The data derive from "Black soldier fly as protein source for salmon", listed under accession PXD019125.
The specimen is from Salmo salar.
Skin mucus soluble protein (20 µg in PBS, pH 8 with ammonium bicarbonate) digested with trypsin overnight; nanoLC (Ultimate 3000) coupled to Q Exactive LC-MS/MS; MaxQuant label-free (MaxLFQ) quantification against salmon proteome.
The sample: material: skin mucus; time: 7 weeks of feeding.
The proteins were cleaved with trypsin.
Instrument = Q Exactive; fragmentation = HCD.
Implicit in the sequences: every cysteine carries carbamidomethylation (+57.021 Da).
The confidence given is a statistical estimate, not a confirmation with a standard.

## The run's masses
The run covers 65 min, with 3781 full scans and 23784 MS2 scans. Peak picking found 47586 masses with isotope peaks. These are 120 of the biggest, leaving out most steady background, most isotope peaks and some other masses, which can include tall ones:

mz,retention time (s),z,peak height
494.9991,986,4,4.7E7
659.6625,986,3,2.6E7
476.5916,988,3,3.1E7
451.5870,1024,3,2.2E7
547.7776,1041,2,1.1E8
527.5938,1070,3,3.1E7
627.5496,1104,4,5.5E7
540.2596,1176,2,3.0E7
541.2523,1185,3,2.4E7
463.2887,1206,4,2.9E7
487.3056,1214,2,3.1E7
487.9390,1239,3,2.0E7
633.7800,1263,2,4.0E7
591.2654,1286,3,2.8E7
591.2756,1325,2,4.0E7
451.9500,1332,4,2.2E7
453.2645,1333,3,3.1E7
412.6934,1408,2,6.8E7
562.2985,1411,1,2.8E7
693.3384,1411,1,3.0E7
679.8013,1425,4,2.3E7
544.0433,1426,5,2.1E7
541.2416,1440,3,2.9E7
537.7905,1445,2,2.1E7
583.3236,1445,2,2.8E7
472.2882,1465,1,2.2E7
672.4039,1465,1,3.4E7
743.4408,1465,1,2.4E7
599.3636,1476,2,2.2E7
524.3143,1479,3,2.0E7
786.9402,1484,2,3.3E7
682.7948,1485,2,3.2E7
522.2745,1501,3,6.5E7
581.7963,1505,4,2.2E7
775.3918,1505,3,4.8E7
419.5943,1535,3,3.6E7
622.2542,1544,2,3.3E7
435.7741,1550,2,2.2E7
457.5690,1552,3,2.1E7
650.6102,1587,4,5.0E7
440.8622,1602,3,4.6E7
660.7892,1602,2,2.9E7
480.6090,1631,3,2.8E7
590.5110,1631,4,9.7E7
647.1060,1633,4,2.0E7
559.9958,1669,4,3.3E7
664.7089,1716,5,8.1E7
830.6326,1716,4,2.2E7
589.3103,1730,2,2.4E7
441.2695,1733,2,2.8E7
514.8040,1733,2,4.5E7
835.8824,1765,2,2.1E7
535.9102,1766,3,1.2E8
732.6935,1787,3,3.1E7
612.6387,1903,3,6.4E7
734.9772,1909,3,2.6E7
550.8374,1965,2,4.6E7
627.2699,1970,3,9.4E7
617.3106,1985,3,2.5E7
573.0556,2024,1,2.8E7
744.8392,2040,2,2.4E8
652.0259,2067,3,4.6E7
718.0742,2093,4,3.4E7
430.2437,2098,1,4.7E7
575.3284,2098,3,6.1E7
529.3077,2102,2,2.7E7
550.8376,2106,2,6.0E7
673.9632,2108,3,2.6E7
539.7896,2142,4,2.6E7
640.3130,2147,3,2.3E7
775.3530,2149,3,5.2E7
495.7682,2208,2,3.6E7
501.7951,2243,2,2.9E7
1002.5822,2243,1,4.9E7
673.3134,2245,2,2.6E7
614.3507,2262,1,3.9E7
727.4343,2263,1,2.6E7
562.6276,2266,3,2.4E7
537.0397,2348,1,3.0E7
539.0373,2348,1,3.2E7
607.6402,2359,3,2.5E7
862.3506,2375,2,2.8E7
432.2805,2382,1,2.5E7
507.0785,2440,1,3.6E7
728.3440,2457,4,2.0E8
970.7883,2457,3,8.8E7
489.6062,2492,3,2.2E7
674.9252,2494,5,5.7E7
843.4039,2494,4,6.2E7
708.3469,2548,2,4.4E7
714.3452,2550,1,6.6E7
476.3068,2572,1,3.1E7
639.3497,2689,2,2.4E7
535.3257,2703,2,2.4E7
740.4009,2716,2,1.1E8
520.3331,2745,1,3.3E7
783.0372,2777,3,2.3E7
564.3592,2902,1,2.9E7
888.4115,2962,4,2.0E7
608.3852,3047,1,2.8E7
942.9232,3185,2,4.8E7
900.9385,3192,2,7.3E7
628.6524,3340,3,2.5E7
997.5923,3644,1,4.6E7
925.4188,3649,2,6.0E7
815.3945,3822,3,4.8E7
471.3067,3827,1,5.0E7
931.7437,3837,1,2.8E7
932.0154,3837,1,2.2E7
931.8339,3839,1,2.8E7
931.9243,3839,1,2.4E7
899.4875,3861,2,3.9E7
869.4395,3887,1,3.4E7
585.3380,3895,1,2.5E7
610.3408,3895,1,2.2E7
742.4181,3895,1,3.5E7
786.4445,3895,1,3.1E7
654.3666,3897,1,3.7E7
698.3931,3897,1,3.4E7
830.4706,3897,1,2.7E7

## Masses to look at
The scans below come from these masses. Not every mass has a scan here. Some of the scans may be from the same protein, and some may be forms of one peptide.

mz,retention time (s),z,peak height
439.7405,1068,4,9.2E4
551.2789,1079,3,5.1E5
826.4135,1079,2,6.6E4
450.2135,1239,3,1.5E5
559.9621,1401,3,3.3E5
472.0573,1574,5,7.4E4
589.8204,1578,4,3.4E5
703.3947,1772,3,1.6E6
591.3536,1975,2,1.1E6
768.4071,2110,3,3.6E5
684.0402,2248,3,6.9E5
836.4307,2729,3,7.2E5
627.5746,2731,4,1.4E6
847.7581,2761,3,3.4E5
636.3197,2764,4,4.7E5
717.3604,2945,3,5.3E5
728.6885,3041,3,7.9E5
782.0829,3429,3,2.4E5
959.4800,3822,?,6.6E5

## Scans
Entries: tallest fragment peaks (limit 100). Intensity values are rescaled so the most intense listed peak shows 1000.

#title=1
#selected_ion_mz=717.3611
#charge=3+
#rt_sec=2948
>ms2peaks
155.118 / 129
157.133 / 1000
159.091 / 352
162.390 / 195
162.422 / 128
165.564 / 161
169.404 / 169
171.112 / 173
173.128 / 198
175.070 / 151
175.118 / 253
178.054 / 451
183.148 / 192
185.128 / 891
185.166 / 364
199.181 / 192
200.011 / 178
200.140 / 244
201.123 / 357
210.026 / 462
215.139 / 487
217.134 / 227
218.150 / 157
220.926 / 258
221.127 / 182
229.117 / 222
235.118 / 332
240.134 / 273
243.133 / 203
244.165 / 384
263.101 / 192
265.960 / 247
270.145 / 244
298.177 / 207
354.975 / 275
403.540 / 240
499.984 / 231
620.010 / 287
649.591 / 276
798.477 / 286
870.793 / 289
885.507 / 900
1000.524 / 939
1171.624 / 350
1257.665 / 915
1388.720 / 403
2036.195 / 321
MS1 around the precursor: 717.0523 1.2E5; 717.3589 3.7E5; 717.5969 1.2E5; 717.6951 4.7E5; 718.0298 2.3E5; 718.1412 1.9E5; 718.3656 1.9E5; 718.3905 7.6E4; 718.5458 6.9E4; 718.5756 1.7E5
First choice: LADDFSLMSGLDSPLDTKPK [strong]
Peak assignments:
mz,ion
157.133,a2
1000.524,y9
1257.665,y12
885.507,y8
185.128,b2
1388.720,y13
244.165,y2
798.477,y7
298.177,internal SPL

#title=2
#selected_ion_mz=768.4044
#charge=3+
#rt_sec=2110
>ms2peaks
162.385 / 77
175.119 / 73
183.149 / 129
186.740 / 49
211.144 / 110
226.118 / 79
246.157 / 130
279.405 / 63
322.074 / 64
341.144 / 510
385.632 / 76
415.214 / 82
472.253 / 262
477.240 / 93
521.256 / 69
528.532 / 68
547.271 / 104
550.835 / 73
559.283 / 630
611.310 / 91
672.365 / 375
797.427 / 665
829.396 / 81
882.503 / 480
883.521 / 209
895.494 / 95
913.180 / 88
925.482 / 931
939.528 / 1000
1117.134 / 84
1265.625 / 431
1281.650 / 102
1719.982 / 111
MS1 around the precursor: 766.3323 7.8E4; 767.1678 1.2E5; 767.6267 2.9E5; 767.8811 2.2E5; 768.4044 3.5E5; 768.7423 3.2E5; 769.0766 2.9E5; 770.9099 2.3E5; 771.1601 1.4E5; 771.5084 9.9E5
First choice: ALRVNAGDQPGADVGPLISPEAR [strong]
Peak assignments:
mz,ion
939.528,y9
925.482,b9
797.427,b8
559.283,y5
341.144,internal DQP
882.503,y8
1265.625,b13
672.365,y6
472.253,y4
246.157,y2
183.149,internal PL-28
211.144,internal PL
226.118,internal QP
175.119,y1

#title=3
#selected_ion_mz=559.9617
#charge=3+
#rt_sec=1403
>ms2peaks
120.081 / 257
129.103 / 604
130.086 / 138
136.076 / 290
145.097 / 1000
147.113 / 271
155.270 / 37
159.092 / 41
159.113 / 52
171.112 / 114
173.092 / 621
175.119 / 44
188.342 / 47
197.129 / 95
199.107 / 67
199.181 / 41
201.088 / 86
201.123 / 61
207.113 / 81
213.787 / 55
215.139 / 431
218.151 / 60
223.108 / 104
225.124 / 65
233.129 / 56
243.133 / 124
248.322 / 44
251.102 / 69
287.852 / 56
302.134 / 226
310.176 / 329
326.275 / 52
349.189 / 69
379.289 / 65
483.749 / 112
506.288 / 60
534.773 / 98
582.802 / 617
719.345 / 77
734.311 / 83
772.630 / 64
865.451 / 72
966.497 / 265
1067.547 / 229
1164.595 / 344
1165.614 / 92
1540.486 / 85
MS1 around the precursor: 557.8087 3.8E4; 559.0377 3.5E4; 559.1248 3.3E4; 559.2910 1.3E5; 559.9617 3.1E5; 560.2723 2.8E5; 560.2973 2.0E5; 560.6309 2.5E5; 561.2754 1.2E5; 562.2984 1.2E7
First choice: TAEIVPTTSSKVDMAK [very strong]
Peak assignments:
mz,ion
145.097,a2
173.092,b2
582.802,y11^2+
129.103,y1-18
215.139,internal EI-28
1164.595,y11
147.113,y1
966.497,y9
1067.547,y10
302.134,b3
130.086,y1-17
243.133,internal EI
171.112,internal PT-28
483.749,y9^2+
197.129,internal VP
201.088,internal AE
865.451,y8
349.189,y3
199.107,internal PT
225.124,internal EI-18
201.123,y2-17
218.151,y2

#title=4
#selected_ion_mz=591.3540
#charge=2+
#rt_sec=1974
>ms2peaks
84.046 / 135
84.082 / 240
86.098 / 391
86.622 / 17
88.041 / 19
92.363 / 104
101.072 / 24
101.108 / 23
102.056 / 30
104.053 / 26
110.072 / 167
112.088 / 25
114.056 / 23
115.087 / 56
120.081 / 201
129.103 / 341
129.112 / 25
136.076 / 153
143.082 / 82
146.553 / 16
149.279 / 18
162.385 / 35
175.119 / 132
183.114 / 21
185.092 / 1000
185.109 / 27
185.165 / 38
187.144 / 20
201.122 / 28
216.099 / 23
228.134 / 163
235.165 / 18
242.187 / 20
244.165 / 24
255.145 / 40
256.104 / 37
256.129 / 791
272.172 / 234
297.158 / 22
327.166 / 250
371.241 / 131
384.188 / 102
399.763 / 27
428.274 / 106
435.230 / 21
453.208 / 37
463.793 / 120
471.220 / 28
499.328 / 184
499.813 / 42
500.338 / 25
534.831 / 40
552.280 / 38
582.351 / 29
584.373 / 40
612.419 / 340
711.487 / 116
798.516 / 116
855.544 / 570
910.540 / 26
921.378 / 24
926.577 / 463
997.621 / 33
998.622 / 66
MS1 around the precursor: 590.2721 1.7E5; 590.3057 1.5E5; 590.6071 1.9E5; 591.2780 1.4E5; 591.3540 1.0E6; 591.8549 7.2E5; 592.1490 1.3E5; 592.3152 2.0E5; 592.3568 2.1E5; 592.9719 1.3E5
First choice: (ac)-AAAAGSVIKVPR [very strong]
Peak assignments:
mz,ion
185.092,b2
256.129,b3
855.544,y8
926.577,y9
86.098,imm. L/I
612.419,y5
327.166,b4
84.082,imm. K-17
272.172,y2
228.134,a3
175.119,y1
371.241,y3
463.793,y9^2+
711.487,y6
798.516,y7
428.274,y8^2+
384.188,b5
143.082,internal AA
115.087,internal AA-28
534.831,y11^2+
255.145,y2-17
552.280,b7-18
453.208,b6-18
997.621,y10
582.351,parent-18^2+
471.220,b6
399.763,y7^2+
910.540,b10
129.112,imm. R
112.088,imm. R-17
101.108,imm. K
114.056,b1
216.099,internal AGS
242.187,internal IK

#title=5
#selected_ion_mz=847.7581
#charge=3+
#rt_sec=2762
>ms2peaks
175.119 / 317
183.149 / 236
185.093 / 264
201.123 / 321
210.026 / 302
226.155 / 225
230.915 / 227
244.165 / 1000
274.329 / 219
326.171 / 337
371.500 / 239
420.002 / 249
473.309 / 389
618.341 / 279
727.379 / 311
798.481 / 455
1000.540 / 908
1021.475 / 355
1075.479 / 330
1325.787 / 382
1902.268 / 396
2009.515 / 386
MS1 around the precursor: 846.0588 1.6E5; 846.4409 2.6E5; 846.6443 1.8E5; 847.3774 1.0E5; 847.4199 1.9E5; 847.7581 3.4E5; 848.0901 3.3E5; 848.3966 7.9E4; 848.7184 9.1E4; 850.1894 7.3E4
First choice: VEKFADDFSLMSGLDSPLDTKPK selected as M+1 [weak]
Peak assignments:
mz,ion
244.165,y2
1000.540,y9
798.481,y7
473.309,y4
1021.475,b9-18
326.171,internal PLD
201.123,a2
185.093,internal SP
226.155,y2-18

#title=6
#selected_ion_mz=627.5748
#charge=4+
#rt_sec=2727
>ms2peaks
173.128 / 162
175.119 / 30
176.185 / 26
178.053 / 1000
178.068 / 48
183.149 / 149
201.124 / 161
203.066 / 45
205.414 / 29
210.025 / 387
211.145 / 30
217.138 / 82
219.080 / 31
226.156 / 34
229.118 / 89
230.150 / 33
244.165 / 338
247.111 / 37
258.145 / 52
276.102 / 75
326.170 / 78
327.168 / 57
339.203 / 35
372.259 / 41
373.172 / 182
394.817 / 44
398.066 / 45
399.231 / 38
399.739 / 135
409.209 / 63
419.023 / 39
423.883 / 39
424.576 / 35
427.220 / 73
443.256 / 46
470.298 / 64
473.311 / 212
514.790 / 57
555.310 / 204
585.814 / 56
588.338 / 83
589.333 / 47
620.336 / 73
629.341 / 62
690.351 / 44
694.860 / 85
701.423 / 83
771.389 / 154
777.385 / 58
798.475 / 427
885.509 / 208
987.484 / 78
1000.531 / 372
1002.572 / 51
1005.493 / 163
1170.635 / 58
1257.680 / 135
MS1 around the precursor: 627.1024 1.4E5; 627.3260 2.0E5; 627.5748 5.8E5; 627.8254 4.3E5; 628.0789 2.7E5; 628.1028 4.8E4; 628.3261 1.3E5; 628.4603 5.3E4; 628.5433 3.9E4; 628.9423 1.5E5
First choice: VEKLADDFSLMSGLDSPLDTKPK selected as M+1 [very strong]
Peak assignments:
mz,ion
798.475,y7
1000.531,y9
244.165,y2
473.311,y4
885.509,y8
373.172,internal SGLD
1005.493,b9
201.124,a2
771.389,b7
183.149,internal PL-28
399.739,y7^2+
1257.680,y12
229.118,b2
694.860,y13^2+
588.338,y5
701.423,y6
987.484,b9-18
326.170,internal PLD
276.102,internal MSG
620.336,y12-18^2+
427.220,internal PLDT
470.298,b4
629.341,y12^2+
1170.635,y11
585.814,y11^2+
258.145,internal EK
443.256,y8^2+
203.066,internal DS
372.259,y3
339.203,b3-18
226.156,y2-18
230.150,internal TK
219.080,internal MS
211.145,internal PL

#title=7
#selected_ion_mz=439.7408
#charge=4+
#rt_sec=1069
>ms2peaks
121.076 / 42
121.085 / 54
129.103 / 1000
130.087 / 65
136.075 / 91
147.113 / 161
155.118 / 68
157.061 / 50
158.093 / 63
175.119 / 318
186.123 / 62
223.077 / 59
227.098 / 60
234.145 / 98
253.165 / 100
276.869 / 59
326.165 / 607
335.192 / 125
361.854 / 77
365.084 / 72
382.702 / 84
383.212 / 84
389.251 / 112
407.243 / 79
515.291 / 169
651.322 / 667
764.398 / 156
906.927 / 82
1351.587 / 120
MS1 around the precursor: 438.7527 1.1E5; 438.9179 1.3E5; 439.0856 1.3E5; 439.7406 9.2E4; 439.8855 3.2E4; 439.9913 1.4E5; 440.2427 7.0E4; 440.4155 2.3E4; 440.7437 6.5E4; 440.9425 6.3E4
First choice: IRHEDIVMEGKLTSK [strong]
Peak assignments:
mz,ion
129.103,y1-18
651.322,b5
326.165,b5^2+
147.113,y1
764.398,b6
335.192,y3
253.165,b2-17
234.145,y2
382.702,b6^2+
130.087,y1-17
186.123,internal GK

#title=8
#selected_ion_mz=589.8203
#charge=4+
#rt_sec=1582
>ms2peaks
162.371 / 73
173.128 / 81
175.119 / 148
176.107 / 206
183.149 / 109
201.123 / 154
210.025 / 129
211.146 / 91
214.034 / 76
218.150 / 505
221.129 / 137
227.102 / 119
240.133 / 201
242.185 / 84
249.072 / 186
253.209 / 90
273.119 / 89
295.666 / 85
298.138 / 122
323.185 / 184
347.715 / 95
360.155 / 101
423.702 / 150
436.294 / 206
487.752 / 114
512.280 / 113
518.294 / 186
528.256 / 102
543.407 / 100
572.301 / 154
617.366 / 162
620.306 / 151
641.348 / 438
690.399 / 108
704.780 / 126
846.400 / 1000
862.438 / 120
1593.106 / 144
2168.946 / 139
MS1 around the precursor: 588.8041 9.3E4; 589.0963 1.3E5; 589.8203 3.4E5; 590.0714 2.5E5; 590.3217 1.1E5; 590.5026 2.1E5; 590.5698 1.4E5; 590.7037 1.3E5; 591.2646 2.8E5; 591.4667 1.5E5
First choice: FTENKVKDLPPLKPEAMAEAK [strong]
Peak assignments:
mz,ion
846.400,y8
218.150,y2
641.348,y12^2+
436.294,internal PPLK
201.123,y2-17
620.306,b5
423.702,y8^2+
221.129,a2
298.138,internal PEA
227.102,internal PE
487.752,y9^2+
183.149,internal LP-28
360.155,b3-18
211.146,internal LP
242.185,internal LK

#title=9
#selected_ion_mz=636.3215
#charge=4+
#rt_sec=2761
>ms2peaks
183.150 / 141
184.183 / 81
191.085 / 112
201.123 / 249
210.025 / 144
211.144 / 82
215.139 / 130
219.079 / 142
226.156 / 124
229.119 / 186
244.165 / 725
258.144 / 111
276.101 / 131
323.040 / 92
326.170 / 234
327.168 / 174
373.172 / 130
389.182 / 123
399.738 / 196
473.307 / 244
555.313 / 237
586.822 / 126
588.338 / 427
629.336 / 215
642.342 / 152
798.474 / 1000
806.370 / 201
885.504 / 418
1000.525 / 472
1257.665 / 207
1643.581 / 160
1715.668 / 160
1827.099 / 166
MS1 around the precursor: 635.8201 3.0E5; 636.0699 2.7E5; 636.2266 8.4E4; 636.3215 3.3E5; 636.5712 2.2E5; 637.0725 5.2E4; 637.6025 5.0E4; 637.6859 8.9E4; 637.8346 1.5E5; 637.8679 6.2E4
First choice: VEKFADDFSLMSGLDSPLDTKPK selected as M+2 [strong]
Peak assignments:
mz,ion
798.474,y7
244.165,y2
1000.525,y9
588.338,y5
885.504,y8
201.123,a2
473.307,y4
555.313,internal PLDTK
326.170,internal PLD
629.336,y12^2+
1257.665,y12
399.738,y7^2+
229.119,b2
219.079,internal MS
183.150,internal PL-28
276.101,internal MSG
373.172,internal SGLD
226.156,y2-18
389.182,internal LMSG
191.085,internal MS-28
258.144,internal EK
211.144,internal PL

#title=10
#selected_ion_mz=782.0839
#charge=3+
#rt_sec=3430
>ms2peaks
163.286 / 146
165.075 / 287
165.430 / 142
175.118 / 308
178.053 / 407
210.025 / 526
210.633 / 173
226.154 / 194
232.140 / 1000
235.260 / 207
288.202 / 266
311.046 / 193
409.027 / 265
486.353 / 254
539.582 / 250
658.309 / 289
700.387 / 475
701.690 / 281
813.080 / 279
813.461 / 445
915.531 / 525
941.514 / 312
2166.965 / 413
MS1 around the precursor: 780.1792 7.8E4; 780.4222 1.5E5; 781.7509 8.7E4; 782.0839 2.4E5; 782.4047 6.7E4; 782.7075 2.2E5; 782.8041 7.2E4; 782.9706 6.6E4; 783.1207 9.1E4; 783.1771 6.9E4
First choice: ARVEMLIQSGVDEGATLLLDGR selected as M+1 [strong]
Peak assignments:
mz,ion
232.140,y2
915.531,y9
700.387,b6
813.461,b7
941.514,b8
175.118,y1

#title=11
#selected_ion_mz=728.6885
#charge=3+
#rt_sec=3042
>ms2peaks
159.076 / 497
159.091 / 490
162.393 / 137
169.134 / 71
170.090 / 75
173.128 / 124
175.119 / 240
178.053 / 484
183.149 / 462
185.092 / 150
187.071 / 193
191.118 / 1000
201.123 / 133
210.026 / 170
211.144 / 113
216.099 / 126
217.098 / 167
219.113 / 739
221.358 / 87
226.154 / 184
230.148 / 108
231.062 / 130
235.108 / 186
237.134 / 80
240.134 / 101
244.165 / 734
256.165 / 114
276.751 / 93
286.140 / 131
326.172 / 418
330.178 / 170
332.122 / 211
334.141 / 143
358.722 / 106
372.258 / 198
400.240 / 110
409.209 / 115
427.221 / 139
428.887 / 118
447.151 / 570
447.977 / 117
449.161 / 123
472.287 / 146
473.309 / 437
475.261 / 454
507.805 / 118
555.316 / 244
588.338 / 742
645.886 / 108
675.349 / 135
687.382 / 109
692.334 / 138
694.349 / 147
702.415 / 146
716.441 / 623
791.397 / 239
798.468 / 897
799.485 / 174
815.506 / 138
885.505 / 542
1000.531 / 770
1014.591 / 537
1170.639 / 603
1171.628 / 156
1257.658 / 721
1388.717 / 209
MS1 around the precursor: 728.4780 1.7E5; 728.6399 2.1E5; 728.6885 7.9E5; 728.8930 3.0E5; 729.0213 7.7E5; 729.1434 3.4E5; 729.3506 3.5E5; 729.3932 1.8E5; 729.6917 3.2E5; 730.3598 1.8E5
First choice: FADDFSLMSGLDSPLDTKPK [very strong]
Peak assignments:
mz,ion
191.118,a2
798.468,y7
1000.531,y9
588.338,y5
219.113,b2
244.165,y2
1257.658,y12
1170.639,y11
885.505,y8
159.076,internal AD-28
183.149,internal PL-28
473.309,y4
326.172,internal PLD
555.316,internal PLDTK
1388.717,y13
372.258,y3
187.071,internal AD
235.108,internal FS
226.154,y2-18
217.098,internal FS-18
185.092,internal SP
334.141,b3
427.221,internal PLDT
201.123,internal SL
286.140,internal GLD
231.062,internal DD
173.128,internal SL-28
449.161,b4
211.144,internal PL
230.148,internal TK

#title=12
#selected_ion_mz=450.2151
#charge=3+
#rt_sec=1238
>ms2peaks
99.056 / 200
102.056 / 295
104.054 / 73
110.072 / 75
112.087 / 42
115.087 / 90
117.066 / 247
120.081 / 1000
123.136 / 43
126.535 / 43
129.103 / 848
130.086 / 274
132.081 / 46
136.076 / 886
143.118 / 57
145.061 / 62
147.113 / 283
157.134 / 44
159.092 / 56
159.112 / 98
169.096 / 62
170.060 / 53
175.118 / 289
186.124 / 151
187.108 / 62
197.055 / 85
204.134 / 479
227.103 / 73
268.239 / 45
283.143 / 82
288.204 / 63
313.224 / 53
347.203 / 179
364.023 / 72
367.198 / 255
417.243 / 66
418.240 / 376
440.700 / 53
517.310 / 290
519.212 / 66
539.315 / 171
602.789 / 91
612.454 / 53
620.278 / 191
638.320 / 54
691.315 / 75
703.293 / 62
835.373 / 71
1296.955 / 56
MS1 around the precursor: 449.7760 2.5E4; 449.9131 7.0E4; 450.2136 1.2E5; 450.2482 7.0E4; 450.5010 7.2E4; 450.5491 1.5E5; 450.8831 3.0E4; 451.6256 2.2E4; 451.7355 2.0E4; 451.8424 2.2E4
First choice: GSFRGDTNFYGK [very strong]
Peak assignments:
mz,ion
120.081,imm. F
136.076,imm. Y
129.103,y1-18
204.134,y2
147.113,y1
130.086,y1-17
367.198,y3
117.066,a2
620.278,b6
186.124,y2-18
602.789,y10^2+
835.373,b8
187.108,y2-17
145.061,b2
112.087,imm. R-17

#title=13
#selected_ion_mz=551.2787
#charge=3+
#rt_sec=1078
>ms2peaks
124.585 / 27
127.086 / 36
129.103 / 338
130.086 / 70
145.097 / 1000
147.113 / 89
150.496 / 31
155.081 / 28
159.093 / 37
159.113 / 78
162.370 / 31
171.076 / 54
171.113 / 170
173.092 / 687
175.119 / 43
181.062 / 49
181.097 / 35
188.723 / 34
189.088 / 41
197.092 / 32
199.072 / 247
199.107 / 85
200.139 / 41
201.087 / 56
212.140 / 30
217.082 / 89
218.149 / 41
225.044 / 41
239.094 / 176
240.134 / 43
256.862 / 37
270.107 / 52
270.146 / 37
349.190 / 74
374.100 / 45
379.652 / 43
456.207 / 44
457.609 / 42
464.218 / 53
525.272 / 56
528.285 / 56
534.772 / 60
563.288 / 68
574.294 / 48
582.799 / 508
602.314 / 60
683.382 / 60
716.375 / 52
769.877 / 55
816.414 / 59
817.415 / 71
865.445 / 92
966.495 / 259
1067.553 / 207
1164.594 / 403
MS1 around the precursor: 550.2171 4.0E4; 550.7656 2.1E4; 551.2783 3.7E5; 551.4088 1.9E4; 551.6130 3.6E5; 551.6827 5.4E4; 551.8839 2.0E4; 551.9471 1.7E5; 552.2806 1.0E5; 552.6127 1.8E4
First choice: TAESVPTTSSKVDMAK [very strong]
Peak assignments:
mz,ion
145.097,a2
173.092,b2
582.799,y11^2+
1164.594,y11
129.103,y1-18
966.495,y9
199.072,internal ES-18
171.113,internal PT-28
865.445,y8
147.113,y1
217.082,internal ES
199.107,internal PT
349.190,y3
130.086,y1-17
563.288,y5
602.314,internal PTTSSK
201.087,internal AE
525.272,y10-18^2+
171.076,internal TS-18
464.218,y4
200.139,y2-18
218.149,y2
189.088,internal TS
181.097,internal PT-18
155.081,b2-18

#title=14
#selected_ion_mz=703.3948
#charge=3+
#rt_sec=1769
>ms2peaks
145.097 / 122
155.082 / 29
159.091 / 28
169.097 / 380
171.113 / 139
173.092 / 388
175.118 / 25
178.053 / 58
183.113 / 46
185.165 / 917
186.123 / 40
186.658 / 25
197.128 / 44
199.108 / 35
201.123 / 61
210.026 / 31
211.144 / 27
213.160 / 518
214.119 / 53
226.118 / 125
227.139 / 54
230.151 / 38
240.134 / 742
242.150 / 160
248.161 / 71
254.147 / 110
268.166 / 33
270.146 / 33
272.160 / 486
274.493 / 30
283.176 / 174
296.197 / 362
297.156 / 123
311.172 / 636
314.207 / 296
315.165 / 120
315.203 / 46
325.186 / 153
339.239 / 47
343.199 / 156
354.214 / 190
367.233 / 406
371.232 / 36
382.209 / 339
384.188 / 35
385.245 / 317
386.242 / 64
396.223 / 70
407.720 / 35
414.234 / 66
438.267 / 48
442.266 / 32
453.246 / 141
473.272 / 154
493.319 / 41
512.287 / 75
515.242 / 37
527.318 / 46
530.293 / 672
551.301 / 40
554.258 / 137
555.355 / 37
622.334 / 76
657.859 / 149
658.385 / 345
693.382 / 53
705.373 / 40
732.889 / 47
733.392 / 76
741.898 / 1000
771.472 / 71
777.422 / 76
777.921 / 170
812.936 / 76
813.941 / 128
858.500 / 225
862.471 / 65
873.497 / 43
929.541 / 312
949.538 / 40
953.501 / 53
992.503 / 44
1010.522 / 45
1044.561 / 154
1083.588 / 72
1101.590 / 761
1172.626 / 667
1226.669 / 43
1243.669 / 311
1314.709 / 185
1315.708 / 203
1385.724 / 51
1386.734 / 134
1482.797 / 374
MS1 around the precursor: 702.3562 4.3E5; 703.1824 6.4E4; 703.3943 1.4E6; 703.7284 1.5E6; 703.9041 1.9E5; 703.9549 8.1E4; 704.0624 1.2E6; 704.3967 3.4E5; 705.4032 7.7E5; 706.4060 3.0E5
First choice: LVTAVAAPAAAAGDASLKGPQTK [very strong]
Peak assignments:
mz,ion
741.898,y16^2+
185.165,a2
1101.590,y11
240.134,internal AAP
530.293,y5
1172.626,y12
311.172,internal AAPA
213.160,b2
272.160,internal VTA
367.233,b4-18
173.092,internal TA
169.097,internal AP
1482.797,y16
296.197,b3-18
658.385,y6
382.209,internal PAAAA
385.245,b4
929.541,y9
1243.669,y13
314.207,b3
858.500,y8
1315.708,y14 iso1
1314.709,y14
283.176,internal KGP
242.150,internal AVA
343.199,internal TAVA
473.272,y4
1044.561,y10
657.859,y14^2+
171.113,internal AV
226.118,internal PQ
145.097,internal TA-28
733.392,y16-17^2+
812.936,y18^2+
777.422,y17^2+
622.334,y13^2+
512.287,y5-18
1083.588,y11-18
771.472,y7
248.161,y2
862.471,y19^2+
386.242,y7^2+
201.123,internal VT
693.382,y15^2+
214.119,internal AAA
1385.724,y15
732.889,y16-18^2+
183.113,internal VT-18
186.123,internal KG
551.301,y11^2+
230.151,y2-18
555.355,b6
371.232,internal VTAV
384.188,internal GPQT
155.082,internal GP

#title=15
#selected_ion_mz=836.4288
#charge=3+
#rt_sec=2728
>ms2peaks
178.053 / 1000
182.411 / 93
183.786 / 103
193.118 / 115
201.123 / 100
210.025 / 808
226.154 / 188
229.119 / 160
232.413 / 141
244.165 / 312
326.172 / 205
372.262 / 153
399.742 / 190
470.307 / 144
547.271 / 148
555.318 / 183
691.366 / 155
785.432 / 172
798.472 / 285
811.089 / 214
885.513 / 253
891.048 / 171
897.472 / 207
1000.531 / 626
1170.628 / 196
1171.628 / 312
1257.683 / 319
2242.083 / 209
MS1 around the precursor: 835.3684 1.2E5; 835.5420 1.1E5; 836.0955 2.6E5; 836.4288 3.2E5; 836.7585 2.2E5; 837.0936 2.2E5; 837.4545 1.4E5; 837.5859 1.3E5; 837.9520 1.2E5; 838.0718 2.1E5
First choice: VEKLADDFSLMSGLDSPLDTKPK selected as M+1 [strong]
Peak assignments:
mz,ion
1000.531,y9
1257.683,y12
244.165,y2
1171.628,y11 iso1
798.472,y7
885.513,y8
326.172,internal PLD
1170.628,y11
399.742,y7^2+
226.154,y2-18
555.318,internal PLDTK
229.119,b2
372.262,y3
201.123,a2

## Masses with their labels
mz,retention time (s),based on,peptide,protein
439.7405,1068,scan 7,IRHEDIVMEGKLTSK,cast
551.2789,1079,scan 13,TAESVPTTSSKVDMAK,cast
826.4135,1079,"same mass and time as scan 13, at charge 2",TAESVPTTSSKVDMAK,cast
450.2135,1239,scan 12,GSFRGDTNFYGK,methylmalonate-semialdehyde dehydrogenase (CoA acylating) (A0A1S3MB09)
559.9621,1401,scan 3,TAEIVPTTSSKVDMAK,cast
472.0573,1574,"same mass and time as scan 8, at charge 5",FTENKVKDLPPLKPEAMAEAK,cast
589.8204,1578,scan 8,FTENKVKDLPPLKPEAMAEAK,cast
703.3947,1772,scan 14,LVTAVAAPAAAAGDASLKGPQTK,cast
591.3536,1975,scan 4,(ac)-AAAAGSVIKVPR,Ubiquitin-conjugating enzyme E2 variant 1 (A8QKW3)
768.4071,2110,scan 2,ALRVNAGDQPGADVGPLISPEAR,methylmalonate-semialdehyde dehydrogenase (CoA acylating) (A0A1S3MB09)
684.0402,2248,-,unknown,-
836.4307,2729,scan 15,VEKLADDFSLMSGLDSPLDTKPK selected as M+1,cast
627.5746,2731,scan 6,VEKLADDFSLMSGLDSPLDTKPK selected as M+1,cast
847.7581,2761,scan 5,VEKFADDFSLMSGLDSPLDTKPK selected as M+1 (uncertain),"cast, if the peptide is right"
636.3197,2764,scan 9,VEKFADDFSLMSGLDSPLDTKPK selected as M+2,cast
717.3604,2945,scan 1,LADDFSLMSGLDSPLDTKPK,cast
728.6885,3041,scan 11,FADDFSLMSGLDSPLDTKPK,cast
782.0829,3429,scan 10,ARVEMLIQSGVDEGATLLLDGR selected as M+1,methylmalonate-semialdehyde dehydrogenase (CoA acylating) (A0A1S3MB09)
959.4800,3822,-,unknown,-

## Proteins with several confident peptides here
- Scans 1, 3, 6, 7, 8, 9, 11, 13, 14 and 15: 9 peptides of Calpastatin (cast, A0ABM3DQ87). These scans cover residues 430-468, 474-496, 547-569, 1002-1017, 1149-1163 and 1181-1201 of its 1318 residues. Scan 5 may belong here too.
- Scans 2, 10 and 12: 3 peptides of methylmalonate-semialdehyde dehydrogenase (CoA acylating) (LOC106571571, A0A1S3MB09). These scans cover residues 336-380 and 483-494 of its 529 residues.